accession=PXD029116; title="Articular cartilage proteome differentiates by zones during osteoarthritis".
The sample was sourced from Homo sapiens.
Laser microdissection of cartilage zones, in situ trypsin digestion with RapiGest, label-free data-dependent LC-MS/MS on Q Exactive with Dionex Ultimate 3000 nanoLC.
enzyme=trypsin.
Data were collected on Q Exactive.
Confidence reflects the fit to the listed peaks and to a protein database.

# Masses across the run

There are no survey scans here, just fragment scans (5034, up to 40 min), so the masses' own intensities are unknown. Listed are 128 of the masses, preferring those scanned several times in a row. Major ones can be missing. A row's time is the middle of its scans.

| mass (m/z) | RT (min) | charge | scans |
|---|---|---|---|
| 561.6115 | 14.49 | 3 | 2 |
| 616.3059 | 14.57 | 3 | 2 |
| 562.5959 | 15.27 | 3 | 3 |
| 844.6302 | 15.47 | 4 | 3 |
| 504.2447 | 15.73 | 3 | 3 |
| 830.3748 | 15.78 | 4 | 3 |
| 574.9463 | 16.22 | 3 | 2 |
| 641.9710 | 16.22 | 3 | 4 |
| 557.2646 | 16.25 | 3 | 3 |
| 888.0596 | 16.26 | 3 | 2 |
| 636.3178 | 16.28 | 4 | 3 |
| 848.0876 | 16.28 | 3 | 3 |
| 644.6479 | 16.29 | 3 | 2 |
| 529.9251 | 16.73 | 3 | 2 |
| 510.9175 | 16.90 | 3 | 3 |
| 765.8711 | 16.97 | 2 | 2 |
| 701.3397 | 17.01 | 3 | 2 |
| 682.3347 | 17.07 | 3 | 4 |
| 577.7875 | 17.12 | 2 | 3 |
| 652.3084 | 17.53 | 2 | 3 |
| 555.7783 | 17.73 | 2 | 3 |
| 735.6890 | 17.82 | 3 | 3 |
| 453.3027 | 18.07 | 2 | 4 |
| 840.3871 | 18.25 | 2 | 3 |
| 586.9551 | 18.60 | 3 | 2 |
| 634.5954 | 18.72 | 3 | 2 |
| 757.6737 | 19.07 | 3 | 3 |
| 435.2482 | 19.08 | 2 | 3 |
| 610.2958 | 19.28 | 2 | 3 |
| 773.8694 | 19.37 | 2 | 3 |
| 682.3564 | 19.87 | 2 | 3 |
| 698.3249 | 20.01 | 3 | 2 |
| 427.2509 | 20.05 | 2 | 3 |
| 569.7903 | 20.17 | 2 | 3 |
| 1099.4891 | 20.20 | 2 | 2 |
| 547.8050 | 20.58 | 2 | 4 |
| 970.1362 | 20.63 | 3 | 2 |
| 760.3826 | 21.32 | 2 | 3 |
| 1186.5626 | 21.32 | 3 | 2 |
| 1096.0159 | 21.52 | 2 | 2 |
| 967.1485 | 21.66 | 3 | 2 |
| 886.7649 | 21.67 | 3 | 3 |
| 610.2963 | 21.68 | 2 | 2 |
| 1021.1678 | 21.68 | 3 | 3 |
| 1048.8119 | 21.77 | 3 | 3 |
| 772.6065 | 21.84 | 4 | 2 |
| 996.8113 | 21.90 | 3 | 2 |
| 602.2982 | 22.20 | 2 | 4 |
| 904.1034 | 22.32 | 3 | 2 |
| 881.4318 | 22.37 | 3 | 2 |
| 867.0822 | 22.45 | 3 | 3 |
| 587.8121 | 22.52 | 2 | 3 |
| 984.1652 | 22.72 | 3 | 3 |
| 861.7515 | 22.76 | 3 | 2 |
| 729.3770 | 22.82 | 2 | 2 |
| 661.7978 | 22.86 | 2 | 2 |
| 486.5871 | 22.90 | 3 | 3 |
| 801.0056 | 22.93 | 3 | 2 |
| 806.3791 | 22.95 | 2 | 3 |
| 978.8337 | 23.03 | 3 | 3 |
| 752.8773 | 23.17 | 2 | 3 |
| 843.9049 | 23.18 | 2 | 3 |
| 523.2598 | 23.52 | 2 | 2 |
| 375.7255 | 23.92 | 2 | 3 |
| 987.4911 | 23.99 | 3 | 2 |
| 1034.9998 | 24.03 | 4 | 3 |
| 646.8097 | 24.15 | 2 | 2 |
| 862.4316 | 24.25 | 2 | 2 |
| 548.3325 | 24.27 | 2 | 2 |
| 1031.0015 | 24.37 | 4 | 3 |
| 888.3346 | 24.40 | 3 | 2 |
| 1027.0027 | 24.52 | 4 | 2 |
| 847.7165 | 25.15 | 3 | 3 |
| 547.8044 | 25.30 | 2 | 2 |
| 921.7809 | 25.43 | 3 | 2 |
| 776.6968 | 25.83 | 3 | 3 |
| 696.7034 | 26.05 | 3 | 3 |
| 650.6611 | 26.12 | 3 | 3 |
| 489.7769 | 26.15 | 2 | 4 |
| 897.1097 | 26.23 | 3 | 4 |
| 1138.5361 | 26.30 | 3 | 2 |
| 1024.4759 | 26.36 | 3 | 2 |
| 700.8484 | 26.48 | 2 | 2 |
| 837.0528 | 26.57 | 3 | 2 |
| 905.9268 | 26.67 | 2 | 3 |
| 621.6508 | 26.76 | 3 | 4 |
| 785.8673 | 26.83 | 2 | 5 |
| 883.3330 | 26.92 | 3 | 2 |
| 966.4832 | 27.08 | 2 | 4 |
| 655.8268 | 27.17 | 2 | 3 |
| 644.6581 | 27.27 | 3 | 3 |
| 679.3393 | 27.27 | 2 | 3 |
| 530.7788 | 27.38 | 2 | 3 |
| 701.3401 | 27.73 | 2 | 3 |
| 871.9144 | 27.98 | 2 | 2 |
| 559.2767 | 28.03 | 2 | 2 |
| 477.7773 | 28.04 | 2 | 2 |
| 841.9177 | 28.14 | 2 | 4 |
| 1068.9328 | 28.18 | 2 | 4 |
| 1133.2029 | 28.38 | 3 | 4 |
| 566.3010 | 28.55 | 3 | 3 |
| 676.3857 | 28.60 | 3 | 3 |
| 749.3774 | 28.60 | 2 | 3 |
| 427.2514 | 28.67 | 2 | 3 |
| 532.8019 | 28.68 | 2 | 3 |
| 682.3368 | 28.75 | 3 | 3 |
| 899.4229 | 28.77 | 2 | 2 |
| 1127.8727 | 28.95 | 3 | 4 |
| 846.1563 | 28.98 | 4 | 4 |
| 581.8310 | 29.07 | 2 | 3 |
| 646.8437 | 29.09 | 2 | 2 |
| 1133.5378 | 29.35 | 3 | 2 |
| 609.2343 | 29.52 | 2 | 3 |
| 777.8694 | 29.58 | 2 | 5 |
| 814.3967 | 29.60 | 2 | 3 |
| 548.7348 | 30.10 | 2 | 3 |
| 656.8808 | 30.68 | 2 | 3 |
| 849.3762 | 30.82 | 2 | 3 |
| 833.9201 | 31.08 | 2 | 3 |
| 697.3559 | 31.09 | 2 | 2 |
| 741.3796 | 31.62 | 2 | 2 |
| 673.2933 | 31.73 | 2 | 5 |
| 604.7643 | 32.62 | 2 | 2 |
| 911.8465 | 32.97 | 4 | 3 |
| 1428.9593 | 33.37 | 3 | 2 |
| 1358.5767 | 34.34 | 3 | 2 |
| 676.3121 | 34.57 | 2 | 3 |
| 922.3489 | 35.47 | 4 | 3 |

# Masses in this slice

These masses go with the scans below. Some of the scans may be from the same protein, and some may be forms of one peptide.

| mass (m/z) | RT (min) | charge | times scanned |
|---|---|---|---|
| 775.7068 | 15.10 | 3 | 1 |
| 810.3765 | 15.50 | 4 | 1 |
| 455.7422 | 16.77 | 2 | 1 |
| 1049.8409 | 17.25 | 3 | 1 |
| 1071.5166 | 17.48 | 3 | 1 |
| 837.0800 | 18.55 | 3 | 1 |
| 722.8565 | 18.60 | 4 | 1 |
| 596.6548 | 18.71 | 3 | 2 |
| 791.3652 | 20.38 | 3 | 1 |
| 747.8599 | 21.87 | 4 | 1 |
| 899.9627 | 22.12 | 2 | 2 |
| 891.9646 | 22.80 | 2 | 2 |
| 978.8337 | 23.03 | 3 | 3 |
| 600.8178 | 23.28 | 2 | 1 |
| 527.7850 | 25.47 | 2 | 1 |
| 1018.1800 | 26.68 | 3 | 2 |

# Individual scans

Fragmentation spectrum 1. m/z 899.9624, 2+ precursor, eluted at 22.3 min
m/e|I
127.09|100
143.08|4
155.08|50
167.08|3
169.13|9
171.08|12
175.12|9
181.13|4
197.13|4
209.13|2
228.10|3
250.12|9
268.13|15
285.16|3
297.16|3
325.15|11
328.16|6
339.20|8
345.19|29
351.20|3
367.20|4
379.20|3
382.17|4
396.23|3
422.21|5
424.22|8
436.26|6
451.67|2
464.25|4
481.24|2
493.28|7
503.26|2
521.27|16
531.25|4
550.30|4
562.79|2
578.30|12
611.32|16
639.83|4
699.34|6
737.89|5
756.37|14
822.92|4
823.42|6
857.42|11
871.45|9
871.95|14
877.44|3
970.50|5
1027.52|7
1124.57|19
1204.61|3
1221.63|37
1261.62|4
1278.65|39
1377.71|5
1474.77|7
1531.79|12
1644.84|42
Fragment annotation:
y1: 175.12
y3: 345.19
y5: 531.25
y7: 699.34
y8: 756.37
y9: 857.42
y10: 970.50
y11: 1027.52
y12: 1124.57
y12^2: 562.79
y13: 1221.63
y13^2: 611.32
y14: 1278.65
y14^2: 639.83
y15: 1377.71
y16: 1474.77
y16^2: 737.89
y17: 1531.79
y18: 1644.84
y18^2: 822.92
y19^2: 871.45
b2: 155.08
b3: 268.13
b4: 325.15
b5: 422.21
b6: 521.27
b7: 578.30
y3-17: 328.16
y13-17: 1204.61
y14-17: 1261.62
b3-18: 250.12
b6-18: 503.26
a2: 127.09
a4: 297.16
a6: 493.28
a7: 550.30
int. P[Oxidation]G-28: 143.08
int. PV-28: 169.13
int. P[Oxidation]G: 171.08
int. PV: 197.13
int. PVGP: 351.20
int. P[Oxidation]GPV: 367.20
int. P[Oxidation]GPVG: 424.22
int. PP[Oxidation]GPV: 464.25
y18^2 13C: 823.42
y19^2 13C: 871.95
Shortlist:
1) GPP[Oxidation]GPVGPPGLTGPAGEP[Oxidation]GR, probability 75%
Source protein: Collagen alpha-1(II) chain (COL2A1, P02458), if the peptide is right

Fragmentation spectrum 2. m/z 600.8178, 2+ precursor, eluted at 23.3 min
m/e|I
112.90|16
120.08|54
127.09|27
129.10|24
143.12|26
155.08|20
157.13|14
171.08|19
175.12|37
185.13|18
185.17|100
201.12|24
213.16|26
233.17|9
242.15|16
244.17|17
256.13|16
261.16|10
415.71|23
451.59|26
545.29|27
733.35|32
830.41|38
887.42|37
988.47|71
Fragment annotation:
y1: 175.12
y4: 545.29
y6: 733.35
y7: 830.41
y7^2: 415.71
y8: 887.42
y9: 988.47
b2: 213.16
a2: 185.17
int. GP-28: 127.09
int. GP: 155.08
int. VT: 201.12
int. TGP: 256.13
Shortlist:
1) LVTGPMGPC[Carbamidomethyl]LR, probability 99%
Source protein: Inter-alpha-trypsin inhibitor heavy chain H6 (ITIH6, Q6UXX5)

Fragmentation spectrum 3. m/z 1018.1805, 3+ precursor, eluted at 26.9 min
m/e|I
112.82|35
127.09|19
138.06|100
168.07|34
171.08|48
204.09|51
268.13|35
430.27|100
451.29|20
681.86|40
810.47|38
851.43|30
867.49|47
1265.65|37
Fragment annotation:
y4: 430.27
y8: 810.47
y9: 867.49
y13: 1265.65
y14^2: 681.86
b9: 851.43
int. P[Oxidation]G: 171.08
int. P[Oxidation]GP: 268.13
Shortlist:
1) GIP[Oxidation]GPVGEQGLP[Oxidation]GAAGQDGPPGPM[Oxidation]GPP[Oxidation]GLP[Oxidation]GLK, probability 20%
2) GIP[Oxidation]GPVGEQGLP[Oxidation]GAAGQDGPP[Oxidation]GPMGP[Oxidation]PGLP[Oxidation]GLK, probability 15%
Source protein: Collagen alpha-1(XI) chain (COL11A1, P12107), if the peptide is right

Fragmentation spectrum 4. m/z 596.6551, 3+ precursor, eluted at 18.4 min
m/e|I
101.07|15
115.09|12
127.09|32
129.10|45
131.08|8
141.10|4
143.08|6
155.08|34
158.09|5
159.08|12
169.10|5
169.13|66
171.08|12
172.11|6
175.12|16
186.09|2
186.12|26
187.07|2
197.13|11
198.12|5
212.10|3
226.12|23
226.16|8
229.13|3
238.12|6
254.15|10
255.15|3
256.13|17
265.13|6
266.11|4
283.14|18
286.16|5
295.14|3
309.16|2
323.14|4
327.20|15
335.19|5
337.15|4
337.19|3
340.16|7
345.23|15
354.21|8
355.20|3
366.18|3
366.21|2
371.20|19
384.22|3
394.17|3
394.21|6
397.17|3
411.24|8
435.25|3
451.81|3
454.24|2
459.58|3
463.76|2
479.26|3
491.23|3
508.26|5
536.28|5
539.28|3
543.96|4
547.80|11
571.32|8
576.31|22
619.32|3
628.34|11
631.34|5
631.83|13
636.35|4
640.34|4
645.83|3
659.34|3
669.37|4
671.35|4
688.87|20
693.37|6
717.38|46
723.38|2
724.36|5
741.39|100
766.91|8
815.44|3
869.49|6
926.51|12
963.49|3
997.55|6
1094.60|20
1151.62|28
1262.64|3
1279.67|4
Fragment annotation:
y1: 175.12
y3: 345.23
y5: 571.32
y5^2: 286.16
y6: 628.34
y7: 741.39
y7^2: 371.20
y8: 869.49
y8^2: 435.25
y9: 926.51
y9^2: 463.76
y10: 997.55
y11: 1094.60
y11^2: 547.80
y12: 1151.62
y12^2: 576.31
y13: 1279.67
y13^2: 640.34
y14^2: 688.87
y15^2: 717.38
y16^2: 766.91
y17^2: 815.44
y17^3: 543.96
b2: 159.08
b3: 256.13
b4: 355.20
y1-17: 158.09
y7-18: 723.38
y7-17: 724.36
y11-17^2: 539.28
y13-17: 1262.64
y13-18^2: 631.34
y13-17^2: 631.83
b3-18: 238.12
b4-18: 337.19
b5-18: 394.21
b7-18: 619.32
a2: 131.08
a4: 327.20
int. GP-28: 127.09
int. PA-28: 141.10
int. P[Oxidation]G-28: 143.08
int. GP: 155.08
int. PA: 169.10
int. PV-28: 169.13
int. P[Oxidation]G: 171.08
int. QG: 186.09
int. GK: 186.12
int. EG: 187.07
int. PV: 197.13
int. PQ-28: 198.12
int. PQ: 226.12
int. GPV: 254.15
int. GPQ: 283.14
int. GPQG: 340.16
int. PAGK: 354.21
int. P[Oxidation]GPE: 397.17
int. PVGPQ: 479.26
int. PQGPAG: 508.26
int. PVGPQG: 536.28
immonium Q: 101.07
Shortlist:
1) TGPVGPQGPAGKP[Oxidation]GPEGLR, probability 90%
Source protein: Collagen alpha-1(XI) chain (COL11A1, P12107)

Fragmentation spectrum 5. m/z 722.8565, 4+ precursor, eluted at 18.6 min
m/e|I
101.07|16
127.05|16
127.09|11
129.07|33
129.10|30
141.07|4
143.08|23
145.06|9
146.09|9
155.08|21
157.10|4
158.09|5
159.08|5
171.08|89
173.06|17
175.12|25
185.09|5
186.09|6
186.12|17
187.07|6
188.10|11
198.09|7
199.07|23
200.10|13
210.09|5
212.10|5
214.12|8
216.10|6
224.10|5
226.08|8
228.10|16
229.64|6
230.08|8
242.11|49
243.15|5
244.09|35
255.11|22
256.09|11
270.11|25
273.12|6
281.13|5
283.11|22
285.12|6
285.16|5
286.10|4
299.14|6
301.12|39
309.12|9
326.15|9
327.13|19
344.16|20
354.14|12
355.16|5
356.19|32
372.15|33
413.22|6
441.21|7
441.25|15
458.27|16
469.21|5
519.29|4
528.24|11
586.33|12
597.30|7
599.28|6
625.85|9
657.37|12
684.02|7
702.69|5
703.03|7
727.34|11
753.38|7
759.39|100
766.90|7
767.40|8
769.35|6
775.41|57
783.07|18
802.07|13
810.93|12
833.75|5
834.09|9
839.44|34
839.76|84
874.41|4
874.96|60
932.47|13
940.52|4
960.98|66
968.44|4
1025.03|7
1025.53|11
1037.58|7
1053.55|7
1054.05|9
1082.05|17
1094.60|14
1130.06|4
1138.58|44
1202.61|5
Fragment annotation:
y1: 175.12
y4: 458.27
y4^2: 229.64
y6: 586.33
y7: 657.37
y10: 940.52
y11: 1037.58
y11^2: 519.29
y12: 1094.60
y13^2: 625.85
y16^2: 775.41
y17^2: 810.93
y18^2: 839.44
y19^2: 874.96
y20^2: 932.47
y21^2: 960.98
y22^2: 1025.03
y23^2: 1053.55
y23^3: 702.69
y24^2: 1082.05
y25^2: 1138.58
y25^3: 759.39
y26^3: 783.07
y27^2: 1202.61
y27^3: 802.07
y28^3: 839.76
b2: 173.06
b3: 244.09
b4: 301.12
b5: 372.15
b12: 968.44
y1-17: 158.09
y4-17: 441.25
y6-17^2: 285.16
y16-17^2: 766.90
y25-17^2: 1130.06
b3-18: 226.08
b4-18: 283.11
b5-18: 354.14
a2: 145.06
a3: 216.10
a4: 273.12
a5: 344.16
int. AG-28: 101.07
int. GP-28: 127.09
int. AG: 129.07
int. P[Oxidation]G-28: 143.08
int. GP: 155.08
int. AP[Oxidation]-28: 157.10
int. DA-28: 159.08
int. P[Oxidation]G: 171.08
int. AP[Oxidation]: 185.09
int. GK: 186.12
int. DA: 187.07
int. AGA: 200.10
int. P[Oxidation]GG: 228.10
int. GAP[Oxidation]: 242.11
int. GGK: 243.15
int. GAP[Oxidation]G: 299.14
int. P[Oxidation]GAP[Oxidation]: 355.16
int. P[Oxidation]GGK: 356.19
int. P[Oxidation]GGKG: 413.22
int. P[Oxidation]GAP[Oxidation]GG: 469.21
int. P[Oxidation]GGKGD: 528.24
y23^3 13C: 703.03
y16-17^2 13C: 767.40
y22^2 13C: 1025.53
y23^2 13C: 1054.05
Shortlist:
1) GDAGAP[Oxidation]GAP[Oxidation]GGKGDAGAP[Oxidation]GERGPP[Oxidation]GLAGAP[Oxidation]GLR, probability 70%
Source protein: Collagen alpha-1(III) chain (COL3A1, P02461), if the peptide is right

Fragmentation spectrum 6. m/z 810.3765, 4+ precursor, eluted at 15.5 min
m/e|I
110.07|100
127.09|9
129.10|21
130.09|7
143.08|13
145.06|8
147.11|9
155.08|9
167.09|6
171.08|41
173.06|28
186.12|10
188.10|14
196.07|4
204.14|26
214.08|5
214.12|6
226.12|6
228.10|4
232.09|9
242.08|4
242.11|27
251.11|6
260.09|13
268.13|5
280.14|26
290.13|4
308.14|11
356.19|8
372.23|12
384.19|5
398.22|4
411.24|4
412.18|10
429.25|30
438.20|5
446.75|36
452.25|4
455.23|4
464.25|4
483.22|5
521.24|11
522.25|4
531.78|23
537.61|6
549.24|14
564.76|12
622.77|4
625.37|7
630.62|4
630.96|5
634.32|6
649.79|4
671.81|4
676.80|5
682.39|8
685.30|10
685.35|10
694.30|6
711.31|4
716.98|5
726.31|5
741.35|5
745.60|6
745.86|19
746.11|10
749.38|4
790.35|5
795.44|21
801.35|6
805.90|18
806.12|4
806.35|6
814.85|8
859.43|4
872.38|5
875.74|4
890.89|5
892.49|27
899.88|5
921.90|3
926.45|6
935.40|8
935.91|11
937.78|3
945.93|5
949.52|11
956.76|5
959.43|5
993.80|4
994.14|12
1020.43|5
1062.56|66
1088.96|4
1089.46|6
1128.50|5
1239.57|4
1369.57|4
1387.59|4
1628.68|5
Fragment annotation:
y1: 147.11
y2: 204.14
y4: 372.23
y5: 429.25
y7: 625.37
y8: 682.39
y9: 795.44
y9^2: 398.22
y10: 892.49
y10^2: 446.75
y11: 949.52
y12: 1062.56
y12^2: 531.78
y15^2: 685.35
y17^2: 749.38
y18^2: 805.90
y18^3: 537.61
y21^2: 926.45
y33^3: 993.80
y33^4: 745.60
b2: 173.06
b3: 260.09
b15: 1387.59
b15^2: 694.30
b18: 1628.68
b18^2: 814.85
b20^2: 899.88
b21^2: 935.40
b23^2: 1020.43
b24^2: 1088.96
b24^3: 726.31
y1-18: 129.10
y1-17: 130.09
y2-18: 186.12
b3-18: 242.08
b15-18: 1369.57
b15-18^2: 685.30
b18-17^2: 806.35
a2: 145.06
a3: 232.09
parent-17^4: 806.12
int. GP-28: 127.09
int. P[Oxidation]G-28: 143.08
int. GP: 155.08
int. P[Oxidation]G: 171.08
int. GPA: 226.12
int. P[Oxidation]GG: 228.10
int. P[Oxidation]GA: 242.11
int. HP[Oxidation]: 251.11
int. P[Oxidation]GP: 268.13
int. P[Oxidation]GH: 308.14
int. P[Oxidation]GGK: 356.19
int. P[Oxidation]GAP[Oxidation]G: 412.18
int. P[Oxidation]GPP[Oxidation]G: 438.20
int. PP[Oxidation]GPV: 464.25
int. P[Oxidation]GAP[Oxidation]GA: 483.22
int. P[Oxidation]GAP[Oxidation]GH: 549.24
immonium H: 110.07
y33^4 13C: 745.86
y33^4 13C2: 746.11
b21^2 13C: 935.91
y33^3 13C: 994.14
b24^2 13C: 1089.46
Shortlist:
1) DGSP[Oxidation]GGKGDRGENGSP[Oxidation]GAP[Oxidation]GAP[Oxidation]GHP[Oxidation]GPP[Oxidation]GPVGPAGK, probability 60%
Source protein: Collagen alpha-1(III) chain (COL3A1, P02461), if the peptide is right

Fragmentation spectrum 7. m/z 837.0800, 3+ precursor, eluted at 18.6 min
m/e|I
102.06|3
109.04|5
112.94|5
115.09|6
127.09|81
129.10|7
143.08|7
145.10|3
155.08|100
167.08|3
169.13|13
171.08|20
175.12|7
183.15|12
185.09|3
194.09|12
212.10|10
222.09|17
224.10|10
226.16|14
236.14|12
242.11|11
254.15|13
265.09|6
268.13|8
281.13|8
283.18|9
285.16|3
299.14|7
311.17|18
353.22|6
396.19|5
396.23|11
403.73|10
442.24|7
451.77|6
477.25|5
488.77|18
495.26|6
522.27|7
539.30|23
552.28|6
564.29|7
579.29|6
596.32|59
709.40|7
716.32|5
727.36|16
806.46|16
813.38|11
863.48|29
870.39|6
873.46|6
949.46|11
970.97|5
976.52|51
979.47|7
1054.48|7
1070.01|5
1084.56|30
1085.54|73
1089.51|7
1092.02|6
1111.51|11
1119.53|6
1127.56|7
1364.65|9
Fragment annotation: none
Shortlist: none found

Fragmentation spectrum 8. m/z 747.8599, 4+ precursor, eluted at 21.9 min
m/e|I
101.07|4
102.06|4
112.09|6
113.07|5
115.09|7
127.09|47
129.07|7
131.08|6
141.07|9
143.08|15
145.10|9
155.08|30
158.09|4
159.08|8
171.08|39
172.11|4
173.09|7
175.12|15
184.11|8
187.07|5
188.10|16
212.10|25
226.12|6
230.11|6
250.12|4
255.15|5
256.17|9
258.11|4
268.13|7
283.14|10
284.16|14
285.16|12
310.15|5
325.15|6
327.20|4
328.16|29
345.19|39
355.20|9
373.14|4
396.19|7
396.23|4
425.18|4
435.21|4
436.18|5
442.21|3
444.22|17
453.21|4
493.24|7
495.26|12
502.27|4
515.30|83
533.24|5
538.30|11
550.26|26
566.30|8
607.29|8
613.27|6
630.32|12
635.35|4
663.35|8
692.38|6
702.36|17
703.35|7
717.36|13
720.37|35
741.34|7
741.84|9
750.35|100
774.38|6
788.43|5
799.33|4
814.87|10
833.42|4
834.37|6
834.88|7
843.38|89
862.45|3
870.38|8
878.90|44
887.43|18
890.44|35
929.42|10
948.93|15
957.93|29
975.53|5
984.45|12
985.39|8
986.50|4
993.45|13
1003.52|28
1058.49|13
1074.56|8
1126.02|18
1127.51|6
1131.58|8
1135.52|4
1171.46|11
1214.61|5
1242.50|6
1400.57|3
Fragment annotation:
y1: 175.12
y3: 345.19
y5: 515.30
y6: 630.32
y7: 717.36
y8: 774.38
y9: 887.43
y9^2: 444.22
y11: 1058.49
y15^2: 750.35
y16^2: 814.87
y17^2: 843.38
y18^2: 878.90
y19^2: 929.42
y20^2: 957.93
y21^2: 993.45
b2: 155.08
b3: 268.13
b4: 325.15
b6: 550.26
b7: 607.29
b8: 720.37
b9: 833.42
b10: 890.44
b11: 1003.52
b12: 1074.56
b13: 1131.58
y1-17: 158.09
y3-17: 328.16
y9-18^2: 435.21
y10-17: 984.45
y15-18^2: 741.34
y15-17^2: 741.84
y17-18^2: 834.37
y17-17^2: 834.88
y20-18^2: 948.93
y24-18^2: 1126.02
b3-18: 250.12
b6-17: 533.24
b8-18: 702.36
b11-17: 986.50
b14-18: 1214.61
a2: 127.09
a8: 692.38
a10: 862.45
a11: 975.53
int. AG: 129.07
int. GT-28: 131.08
int. GT-18: 141.07
int. P[Oxidation]G-28: 143.08
int. TA-28: 145.10
int. GT: 159.08
int. P[Oxidation]G: 171.08
int. TA: 173.09
int. GE: 187.07
int. AGT-18: 212.10
int. PQ: 226.12
int. AGT: 230.11
int. AGE: 258.11
int. GPQ: 283.14
int. GLP[Oxidation]: 284.16
int. P[Oxidation]GLA: 355.20
int. P[Oxidation]GSD: 373.14
int. P[Oxidation]GPQ: 396.19
int. PQGL: 396.23
int. P[Oxidation]GRD: 442.21
int. P[Oxidation]GPQG: 453.21
int. PP[Oxidation]GPQ: 493.24
int. P[Oxidation]GPQGL: 566.30
int. P[Oxidation]GRDGN: 613.27
immonium Q: 101.07
immonium E: 102.06
immonium R-17: 112.09
Shortlist:
1) GPP[Oxidation]GPQGLP[Oxidation]GLAGTAGEP[Oxidation]GRDGNP[Oxidation]GSDGLP[Oxidation]GR, probability 70%
Source protein: Collagen alpha-1(III) chain (COL3A1, P02461), if the peptide is right

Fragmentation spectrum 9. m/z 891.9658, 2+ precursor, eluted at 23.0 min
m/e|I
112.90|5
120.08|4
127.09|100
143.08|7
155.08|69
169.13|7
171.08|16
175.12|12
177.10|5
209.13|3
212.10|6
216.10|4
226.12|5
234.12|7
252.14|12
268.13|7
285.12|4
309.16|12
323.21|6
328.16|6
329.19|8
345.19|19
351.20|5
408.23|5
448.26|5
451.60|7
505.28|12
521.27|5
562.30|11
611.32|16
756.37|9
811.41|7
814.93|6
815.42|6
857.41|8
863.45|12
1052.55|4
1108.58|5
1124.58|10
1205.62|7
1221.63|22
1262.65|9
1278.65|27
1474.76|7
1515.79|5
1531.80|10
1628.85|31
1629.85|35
Fragment annotation:
y1: 175.12
y3: 345.19
y8: 756.37
y9: 857.41
y12: 1124.58
y13: 1221.63
y13^2: 611.32
y14: 1278.65
y17: 1531.80
y18: 1628.85
y18^2: 814.93
y19^2: 863.45
b2: 155.08
b3: 252.14
b4: 309.16
b6: 505.28
b7: 562.30
y3-17: 328.16
b3-18: 234.12
a2: 127.09
int. P[Oxidation]G-28: 143.08
int. P[Oxidation]G: 171.08
int. GPA: 226.12
int. PGPV: 351.20
int. PGPVG: 408.23
int. PPGPV: 448.26
y18 13C: 1629.85
Shortlist:
1) GPPGPVGPPGLTGPAGEP[Oxidation]GR, probability 70%
Source protein: Collagen alpha-1(II) chain (COL2A1, P02458), if the peptide is right

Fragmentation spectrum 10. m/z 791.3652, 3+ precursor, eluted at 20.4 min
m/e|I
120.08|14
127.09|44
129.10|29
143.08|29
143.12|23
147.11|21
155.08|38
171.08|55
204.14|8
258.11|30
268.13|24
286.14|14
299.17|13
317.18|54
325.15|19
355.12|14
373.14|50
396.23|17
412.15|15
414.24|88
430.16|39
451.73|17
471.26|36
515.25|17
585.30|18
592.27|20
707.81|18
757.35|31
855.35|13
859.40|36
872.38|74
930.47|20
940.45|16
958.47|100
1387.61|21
Fragment annotation:
y1: 147.11
y2: 204.14
y3: 317.18
y4: 414.24
y5: 471.26
y6: 585.30
y8: 757.35
y9: 872.38
y15^2: 707.81
b2: 155.08
b3: 268.13
b4: 325.15
b7: 592.27
b10: 859.40
b11: 958.47
b16: 1387.61
y1-18: 129.10
y3-18: 299.17
y4-18: 396.23
y9-17: 855.35
b11-18: 940.45
a2: 127.09
a11: 930.47
int. P[Oxidation]G-28: 143.08
int. P[Oxidation]G: 171.08
int. P[Oxidation]GS: 258.11
int. DGI: 286.14
int. P[Oxidation]GSD: 373.14
int. P[Oxidation]GSDG: 430.16
Shortlist:
1) GPP[Oxidation]GPP[Oxidation]GPP[Oxidation]GVP[Oxidation]GSDGIDGDNGPP[Oxidation]GK, probability 60%
Source protein: Collagen alpha-2(IX) chain (COL9A2, Q14055), if the peptide is right

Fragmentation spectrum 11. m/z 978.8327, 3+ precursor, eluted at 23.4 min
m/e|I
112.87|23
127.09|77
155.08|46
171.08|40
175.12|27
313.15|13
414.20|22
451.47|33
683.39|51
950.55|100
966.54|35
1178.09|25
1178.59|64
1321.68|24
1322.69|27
Fragment annotation:
y1: 175.12
y7: 683.39
y10: 950.55
y15: 1321.68
y26^2: 1178.09
b2: 155.08
b4: 313.15
a2: 127.09
int. P[Oxidation]G: 171.08
int. P[Oxidation]GDK: 414.20
y26^2 13C: 1178.59
y15 13C: 1322.69
Shortlist:
1) GPTGPIGPP[Oxidation]GPAGQP[Oxidation]GDKGEGGAPGLP[Oxidation]GIAGPR, probability 25%
Source protein: Collagen alpha-1(III) chain (COL3A1, P02461), if the peptide is right

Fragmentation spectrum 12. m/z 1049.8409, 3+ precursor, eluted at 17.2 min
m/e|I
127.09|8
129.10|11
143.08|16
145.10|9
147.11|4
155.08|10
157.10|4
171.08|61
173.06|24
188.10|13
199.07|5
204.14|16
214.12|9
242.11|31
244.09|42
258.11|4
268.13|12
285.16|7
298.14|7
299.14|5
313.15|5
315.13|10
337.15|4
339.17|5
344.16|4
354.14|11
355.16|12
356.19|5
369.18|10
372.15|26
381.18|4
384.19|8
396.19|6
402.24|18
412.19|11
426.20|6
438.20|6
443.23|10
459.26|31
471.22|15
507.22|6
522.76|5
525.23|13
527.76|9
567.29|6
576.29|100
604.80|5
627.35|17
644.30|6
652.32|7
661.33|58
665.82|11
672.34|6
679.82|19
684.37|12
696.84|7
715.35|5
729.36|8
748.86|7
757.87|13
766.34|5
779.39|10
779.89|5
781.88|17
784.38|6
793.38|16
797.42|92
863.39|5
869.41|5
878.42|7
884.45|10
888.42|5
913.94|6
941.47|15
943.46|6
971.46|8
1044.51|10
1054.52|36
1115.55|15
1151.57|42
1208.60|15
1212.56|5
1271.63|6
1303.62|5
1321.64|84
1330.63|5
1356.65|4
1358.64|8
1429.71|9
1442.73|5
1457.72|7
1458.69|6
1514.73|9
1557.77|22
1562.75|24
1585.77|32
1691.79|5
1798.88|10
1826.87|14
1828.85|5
Fragment annotation: none
Shortlist: no confident match

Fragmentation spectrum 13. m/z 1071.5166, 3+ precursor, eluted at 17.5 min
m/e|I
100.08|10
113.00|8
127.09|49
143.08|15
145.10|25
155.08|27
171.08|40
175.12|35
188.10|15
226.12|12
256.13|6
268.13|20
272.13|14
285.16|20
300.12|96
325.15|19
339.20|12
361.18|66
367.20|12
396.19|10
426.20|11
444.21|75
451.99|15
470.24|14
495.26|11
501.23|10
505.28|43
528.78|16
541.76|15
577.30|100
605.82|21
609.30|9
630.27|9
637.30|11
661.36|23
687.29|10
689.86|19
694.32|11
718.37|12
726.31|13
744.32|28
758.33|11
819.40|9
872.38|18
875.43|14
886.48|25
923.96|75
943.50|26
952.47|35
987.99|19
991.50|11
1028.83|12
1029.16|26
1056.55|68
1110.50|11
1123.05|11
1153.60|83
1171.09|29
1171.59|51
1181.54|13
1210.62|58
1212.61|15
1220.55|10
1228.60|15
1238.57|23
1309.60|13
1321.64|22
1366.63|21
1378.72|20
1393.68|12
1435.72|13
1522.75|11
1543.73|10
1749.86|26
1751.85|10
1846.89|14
Fragment annotation: none
Shortlist: no peptide assigned

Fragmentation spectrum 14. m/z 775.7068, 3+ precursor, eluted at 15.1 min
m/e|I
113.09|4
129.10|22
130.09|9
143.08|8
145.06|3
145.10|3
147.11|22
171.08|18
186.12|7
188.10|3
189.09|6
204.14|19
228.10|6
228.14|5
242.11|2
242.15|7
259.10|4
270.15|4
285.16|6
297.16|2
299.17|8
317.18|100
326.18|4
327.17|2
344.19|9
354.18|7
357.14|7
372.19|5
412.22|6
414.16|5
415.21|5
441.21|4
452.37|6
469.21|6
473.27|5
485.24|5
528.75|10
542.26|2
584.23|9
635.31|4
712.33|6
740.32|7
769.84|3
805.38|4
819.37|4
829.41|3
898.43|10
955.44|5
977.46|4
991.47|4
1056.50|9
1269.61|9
Fragment annotation:
y1: 147.11
y2: 204.14
y3: 317.18
y5: 473.27
y9: 829.41
y9^2: 415.21
y12: 1056.50
y12^2: 528.75
y21^2: 977.46
b3: 228.14
b4: 285.16
b5: 372.19
b6: 485.24
b7: 542.26
b14: 1269.61
b14^2: 635.31
b18^2: 805.38
y1-18: 129.10
y1-17: 130.09
y2-18: 186.12
y3-18: 299.17
b5-18: 354.18
a5: 344.19
int. P[Oxidation]G-28: 143.08
int. GS: 145.06
int. P[Oxidation]G: 171.08
int. P[Oxidation]GG: 228.10
int. P[Oxidation]GA: 242.11
int. P[Oxidation]K: 242.15
int. GVP[Oxidation]: 270.15
int. GVP[Oxidation]G: 327.17
int. GEP[Oxidation]G: 357.14
int. P[Oxidation]GP[Oxidation]K: 412.22
int. P[Oxidation]GADG: 414.16
int. P[Oxidation]GGP[Oxidation]GA: 469.21
Shortlist:
1) GGLGSP[Oxidation]GP[Oxidation]KGDKGEP[Oxidation]GGP[Oxidation]GADGVP[Oxidation]GK, probability 75%
Source protein: Collagen alpha-1(III) chain (COL3A1, P02461), if the peptide is right

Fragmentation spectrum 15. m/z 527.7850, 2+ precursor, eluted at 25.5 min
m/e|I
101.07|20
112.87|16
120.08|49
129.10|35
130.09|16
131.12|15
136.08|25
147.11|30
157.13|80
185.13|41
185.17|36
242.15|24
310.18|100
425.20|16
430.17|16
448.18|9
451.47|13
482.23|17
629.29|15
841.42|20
Fragment annotation:
y1: 147.11
y2: 310.18
y3: 425.20
y4: 482.23
y5: 629.29
b2: 185.13
y1-18: 129.10
y1-17: 130.09
a2: 157.13
int. IQ: 242.15
int. QFGN[Deamidated]: 448.18
immonium Q: 101.07
immonium F: 120.08
immonium Y: 136.08
Shortlist:
1) LAIQFGN[Deamidated]YK, probability 99%
Source protein: Biglycan (BGN, P21810)

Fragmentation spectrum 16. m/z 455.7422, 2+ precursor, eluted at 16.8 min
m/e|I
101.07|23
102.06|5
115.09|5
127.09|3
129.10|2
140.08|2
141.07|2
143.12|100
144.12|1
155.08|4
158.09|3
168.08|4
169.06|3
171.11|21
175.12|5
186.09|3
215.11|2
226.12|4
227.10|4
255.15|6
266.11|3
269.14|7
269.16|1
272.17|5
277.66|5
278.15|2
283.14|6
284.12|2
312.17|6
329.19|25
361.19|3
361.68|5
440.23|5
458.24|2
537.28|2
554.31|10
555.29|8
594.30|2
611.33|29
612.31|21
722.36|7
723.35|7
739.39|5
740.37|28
Fragment annotation:
y1: 175.12
y2: 272.17
y3: 329.19
y4: 458.24
y5: 555.29
y5^2: 278.15
y6: 612.31
y7: 740.37
b2: 171.11
y1-17: 158.09
y2-17: 255.15
y3-17: 312.17
y4-18: 440.23
y7-17: 723.35
a2: 143.12
int. GP-28: 127.09
int. GP: 155.08
int. QG: 186.09
int. PQ[Deamidated]: 227.10
int. QGP: 283.14
int. GPQ[Deamidated]: 284.12
immonium Q: 101.07
Shortlist:
1) GIQGPQ[Deamidated]GPR, probability 70%
2) GIQ[Deamidated]GPQGPR, probability 25%
Source protein: Collagen alpha-1(II) chain (COL2A1, P02458)

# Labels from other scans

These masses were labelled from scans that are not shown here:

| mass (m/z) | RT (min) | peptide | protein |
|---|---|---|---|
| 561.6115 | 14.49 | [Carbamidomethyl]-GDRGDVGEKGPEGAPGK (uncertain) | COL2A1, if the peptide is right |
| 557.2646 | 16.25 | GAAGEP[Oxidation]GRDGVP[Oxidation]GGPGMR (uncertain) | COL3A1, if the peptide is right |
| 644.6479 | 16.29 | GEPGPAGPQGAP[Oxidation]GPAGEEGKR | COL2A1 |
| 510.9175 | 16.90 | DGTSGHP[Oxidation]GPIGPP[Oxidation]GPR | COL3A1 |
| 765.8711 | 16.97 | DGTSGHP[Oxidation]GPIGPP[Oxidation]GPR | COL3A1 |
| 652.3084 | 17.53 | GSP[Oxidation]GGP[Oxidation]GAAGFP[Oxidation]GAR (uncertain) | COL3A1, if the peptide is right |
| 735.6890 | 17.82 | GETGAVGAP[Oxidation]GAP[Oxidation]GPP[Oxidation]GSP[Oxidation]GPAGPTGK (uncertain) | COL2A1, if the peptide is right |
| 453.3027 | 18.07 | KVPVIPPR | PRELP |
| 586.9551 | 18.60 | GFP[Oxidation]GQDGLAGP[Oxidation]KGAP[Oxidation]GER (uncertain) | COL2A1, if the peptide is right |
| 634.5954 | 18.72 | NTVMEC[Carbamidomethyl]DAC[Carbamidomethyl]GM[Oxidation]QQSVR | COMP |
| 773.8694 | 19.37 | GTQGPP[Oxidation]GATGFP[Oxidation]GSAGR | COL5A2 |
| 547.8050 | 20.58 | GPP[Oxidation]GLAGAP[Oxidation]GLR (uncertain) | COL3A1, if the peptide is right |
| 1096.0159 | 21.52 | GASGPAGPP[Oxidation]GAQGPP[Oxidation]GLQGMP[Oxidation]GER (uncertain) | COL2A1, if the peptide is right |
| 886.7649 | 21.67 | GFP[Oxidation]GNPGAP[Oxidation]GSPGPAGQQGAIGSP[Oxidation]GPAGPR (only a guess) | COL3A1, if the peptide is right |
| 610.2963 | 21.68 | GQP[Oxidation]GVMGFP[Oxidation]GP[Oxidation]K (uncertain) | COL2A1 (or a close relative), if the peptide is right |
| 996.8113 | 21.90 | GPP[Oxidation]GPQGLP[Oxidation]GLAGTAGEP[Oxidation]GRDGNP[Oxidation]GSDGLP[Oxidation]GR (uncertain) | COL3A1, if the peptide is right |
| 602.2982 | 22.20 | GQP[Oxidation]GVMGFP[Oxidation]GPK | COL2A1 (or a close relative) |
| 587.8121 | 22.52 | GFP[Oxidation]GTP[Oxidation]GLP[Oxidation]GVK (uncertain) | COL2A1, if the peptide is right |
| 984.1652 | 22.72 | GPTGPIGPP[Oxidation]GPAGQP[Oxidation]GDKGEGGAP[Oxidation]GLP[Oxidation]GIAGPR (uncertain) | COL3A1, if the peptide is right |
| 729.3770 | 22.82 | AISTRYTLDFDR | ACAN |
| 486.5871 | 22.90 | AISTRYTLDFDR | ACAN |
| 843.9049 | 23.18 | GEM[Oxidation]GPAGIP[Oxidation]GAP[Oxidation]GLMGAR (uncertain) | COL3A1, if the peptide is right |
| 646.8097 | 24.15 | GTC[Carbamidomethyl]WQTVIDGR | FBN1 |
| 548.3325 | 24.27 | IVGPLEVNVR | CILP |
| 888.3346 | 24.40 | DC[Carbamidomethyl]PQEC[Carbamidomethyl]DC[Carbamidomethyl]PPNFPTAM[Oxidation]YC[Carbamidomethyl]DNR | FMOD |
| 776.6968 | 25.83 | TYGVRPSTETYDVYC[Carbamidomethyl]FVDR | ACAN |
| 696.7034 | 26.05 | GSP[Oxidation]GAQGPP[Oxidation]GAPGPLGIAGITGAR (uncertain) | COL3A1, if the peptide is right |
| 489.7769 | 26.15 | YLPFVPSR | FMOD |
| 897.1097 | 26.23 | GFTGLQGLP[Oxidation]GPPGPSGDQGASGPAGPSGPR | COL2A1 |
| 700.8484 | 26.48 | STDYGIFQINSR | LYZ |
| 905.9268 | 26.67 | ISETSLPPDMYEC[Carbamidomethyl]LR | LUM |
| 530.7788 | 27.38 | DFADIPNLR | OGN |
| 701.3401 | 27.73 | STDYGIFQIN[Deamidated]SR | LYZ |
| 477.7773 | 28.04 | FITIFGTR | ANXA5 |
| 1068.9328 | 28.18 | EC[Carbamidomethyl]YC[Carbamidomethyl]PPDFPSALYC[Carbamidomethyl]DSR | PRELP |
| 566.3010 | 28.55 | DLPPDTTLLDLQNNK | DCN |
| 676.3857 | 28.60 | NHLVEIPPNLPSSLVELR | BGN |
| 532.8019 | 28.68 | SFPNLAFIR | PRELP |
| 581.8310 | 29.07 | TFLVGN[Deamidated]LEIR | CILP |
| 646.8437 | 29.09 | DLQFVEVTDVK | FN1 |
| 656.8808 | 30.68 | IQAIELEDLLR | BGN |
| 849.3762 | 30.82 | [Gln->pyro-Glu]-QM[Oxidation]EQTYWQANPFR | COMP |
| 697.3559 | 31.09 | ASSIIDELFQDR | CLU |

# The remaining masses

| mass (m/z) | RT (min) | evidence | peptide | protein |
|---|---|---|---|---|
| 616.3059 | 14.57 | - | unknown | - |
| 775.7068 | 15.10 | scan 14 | GGLGSP[Oxidation]GP[Oxidation]KGDKGEP[Oxidation]GGP[Oxidation]GADGVP[Oxidation]GK (uncertain) | COL3A1, if the peptide is right |
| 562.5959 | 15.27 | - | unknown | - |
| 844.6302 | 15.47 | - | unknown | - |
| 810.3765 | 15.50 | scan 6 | DGSP[Oxidation]GGKGDRGENGSP[Oxidation]GAP[Oxidation]GAP[Oxidation]GHP[Oxidation]GPP[Oxidation]GPVGPAGK (uncertain) | COL3A1, if the peptide is right |
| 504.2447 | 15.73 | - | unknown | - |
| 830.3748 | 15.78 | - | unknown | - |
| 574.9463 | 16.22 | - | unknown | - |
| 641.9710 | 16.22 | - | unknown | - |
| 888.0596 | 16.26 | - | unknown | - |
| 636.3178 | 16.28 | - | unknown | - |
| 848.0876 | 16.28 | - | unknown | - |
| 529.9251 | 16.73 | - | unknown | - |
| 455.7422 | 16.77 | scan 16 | GIQGPQ[Deamidated]GPR (site uncertain) | COL2A1 |
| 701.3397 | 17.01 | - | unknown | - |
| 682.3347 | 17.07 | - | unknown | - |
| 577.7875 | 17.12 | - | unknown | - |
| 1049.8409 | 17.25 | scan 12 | unknown | - |
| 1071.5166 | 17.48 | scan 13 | unknown | - |
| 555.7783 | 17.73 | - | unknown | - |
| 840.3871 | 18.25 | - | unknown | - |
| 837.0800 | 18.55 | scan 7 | unknown | - |
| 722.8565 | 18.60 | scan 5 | GDAGAP[Oxidation]GAP[Oxidation]GGKGDAGAP[Oxidation]GERGPP[Oxidation]GLAGAP[Oxidation]GLR (uncertain) | COL3A1, if the peptide is right |
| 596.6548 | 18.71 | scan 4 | TGPVGPQGPAGKP[Oxidation]GPEGLR | COL11A1 |
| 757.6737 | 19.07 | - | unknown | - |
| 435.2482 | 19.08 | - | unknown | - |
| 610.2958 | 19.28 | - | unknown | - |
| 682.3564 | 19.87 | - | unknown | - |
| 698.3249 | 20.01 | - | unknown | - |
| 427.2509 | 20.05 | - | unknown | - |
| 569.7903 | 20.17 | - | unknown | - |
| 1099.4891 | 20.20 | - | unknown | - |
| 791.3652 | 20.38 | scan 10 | GPP[Oxidation]GPP[Oxidation]GPP[Oxidation]GVP[Oxidation]GSDGIDGDNGPP[Oxidation]GK (uncertain) | COL9A2, if the peptide is right |
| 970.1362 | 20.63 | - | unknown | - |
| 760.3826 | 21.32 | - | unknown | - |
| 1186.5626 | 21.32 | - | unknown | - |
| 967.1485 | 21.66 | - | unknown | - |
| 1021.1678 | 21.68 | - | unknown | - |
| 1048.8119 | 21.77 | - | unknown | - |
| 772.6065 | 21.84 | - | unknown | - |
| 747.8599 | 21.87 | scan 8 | GPP[Oxidation]GPQGLP[Oxidation]GLAGTAGEP[Oxidation]GRDGNP[Oxidation]GSDGLP[Oxidation]GR (uncertain) | COL3A1, if the peptide is right |
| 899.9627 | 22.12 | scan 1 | GPP[Oxidation]GPVGPPGLTGPAGEP[Oxidation]GR (uncertain) | COL2A1, if the peptide is right |
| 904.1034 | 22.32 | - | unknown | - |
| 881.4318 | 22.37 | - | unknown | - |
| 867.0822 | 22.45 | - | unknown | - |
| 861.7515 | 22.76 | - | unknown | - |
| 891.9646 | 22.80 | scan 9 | GPPGPVGPPGLTGPAGEP[Oxidation]GR (uncertain) | COL2A1, if the peptide is right |
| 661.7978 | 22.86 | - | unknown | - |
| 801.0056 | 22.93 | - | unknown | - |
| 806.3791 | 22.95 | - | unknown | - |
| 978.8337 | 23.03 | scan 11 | GPTGPIGPP[Oxidation]GPAGQP[Oxidation]GDKGEGGAPGLP[Oxidation]GIAGPR (only a guess) | COL3A1, if the peptide is right |
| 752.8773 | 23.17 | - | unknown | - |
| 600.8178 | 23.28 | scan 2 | LVTGPMGPC[Carbamidomethyl]LR | ITIH6 |
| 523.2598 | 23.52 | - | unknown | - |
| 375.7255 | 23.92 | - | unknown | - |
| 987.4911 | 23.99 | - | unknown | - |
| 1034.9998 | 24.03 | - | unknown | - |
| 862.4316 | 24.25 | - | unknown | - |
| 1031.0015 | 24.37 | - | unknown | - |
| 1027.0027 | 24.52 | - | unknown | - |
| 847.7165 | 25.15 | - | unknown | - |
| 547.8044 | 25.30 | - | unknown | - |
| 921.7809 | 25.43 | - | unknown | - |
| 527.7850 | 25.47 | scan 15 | LAIQFGN[Deamidated]YK | BGN |
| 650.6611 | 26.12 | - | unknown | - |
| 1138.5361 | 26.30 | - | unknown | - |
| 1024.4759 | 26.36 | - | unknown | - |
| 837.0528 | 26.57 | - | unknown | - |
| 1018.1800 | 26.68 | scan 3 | GIP[Oxidation]GPVGEQGLP[Oxidation]GAAGQDGPPGPM[Oxidation]GPP[Oxidation]GLP[Oxidation]GLK (only a guess) | COL11A1, if the peptide is right |
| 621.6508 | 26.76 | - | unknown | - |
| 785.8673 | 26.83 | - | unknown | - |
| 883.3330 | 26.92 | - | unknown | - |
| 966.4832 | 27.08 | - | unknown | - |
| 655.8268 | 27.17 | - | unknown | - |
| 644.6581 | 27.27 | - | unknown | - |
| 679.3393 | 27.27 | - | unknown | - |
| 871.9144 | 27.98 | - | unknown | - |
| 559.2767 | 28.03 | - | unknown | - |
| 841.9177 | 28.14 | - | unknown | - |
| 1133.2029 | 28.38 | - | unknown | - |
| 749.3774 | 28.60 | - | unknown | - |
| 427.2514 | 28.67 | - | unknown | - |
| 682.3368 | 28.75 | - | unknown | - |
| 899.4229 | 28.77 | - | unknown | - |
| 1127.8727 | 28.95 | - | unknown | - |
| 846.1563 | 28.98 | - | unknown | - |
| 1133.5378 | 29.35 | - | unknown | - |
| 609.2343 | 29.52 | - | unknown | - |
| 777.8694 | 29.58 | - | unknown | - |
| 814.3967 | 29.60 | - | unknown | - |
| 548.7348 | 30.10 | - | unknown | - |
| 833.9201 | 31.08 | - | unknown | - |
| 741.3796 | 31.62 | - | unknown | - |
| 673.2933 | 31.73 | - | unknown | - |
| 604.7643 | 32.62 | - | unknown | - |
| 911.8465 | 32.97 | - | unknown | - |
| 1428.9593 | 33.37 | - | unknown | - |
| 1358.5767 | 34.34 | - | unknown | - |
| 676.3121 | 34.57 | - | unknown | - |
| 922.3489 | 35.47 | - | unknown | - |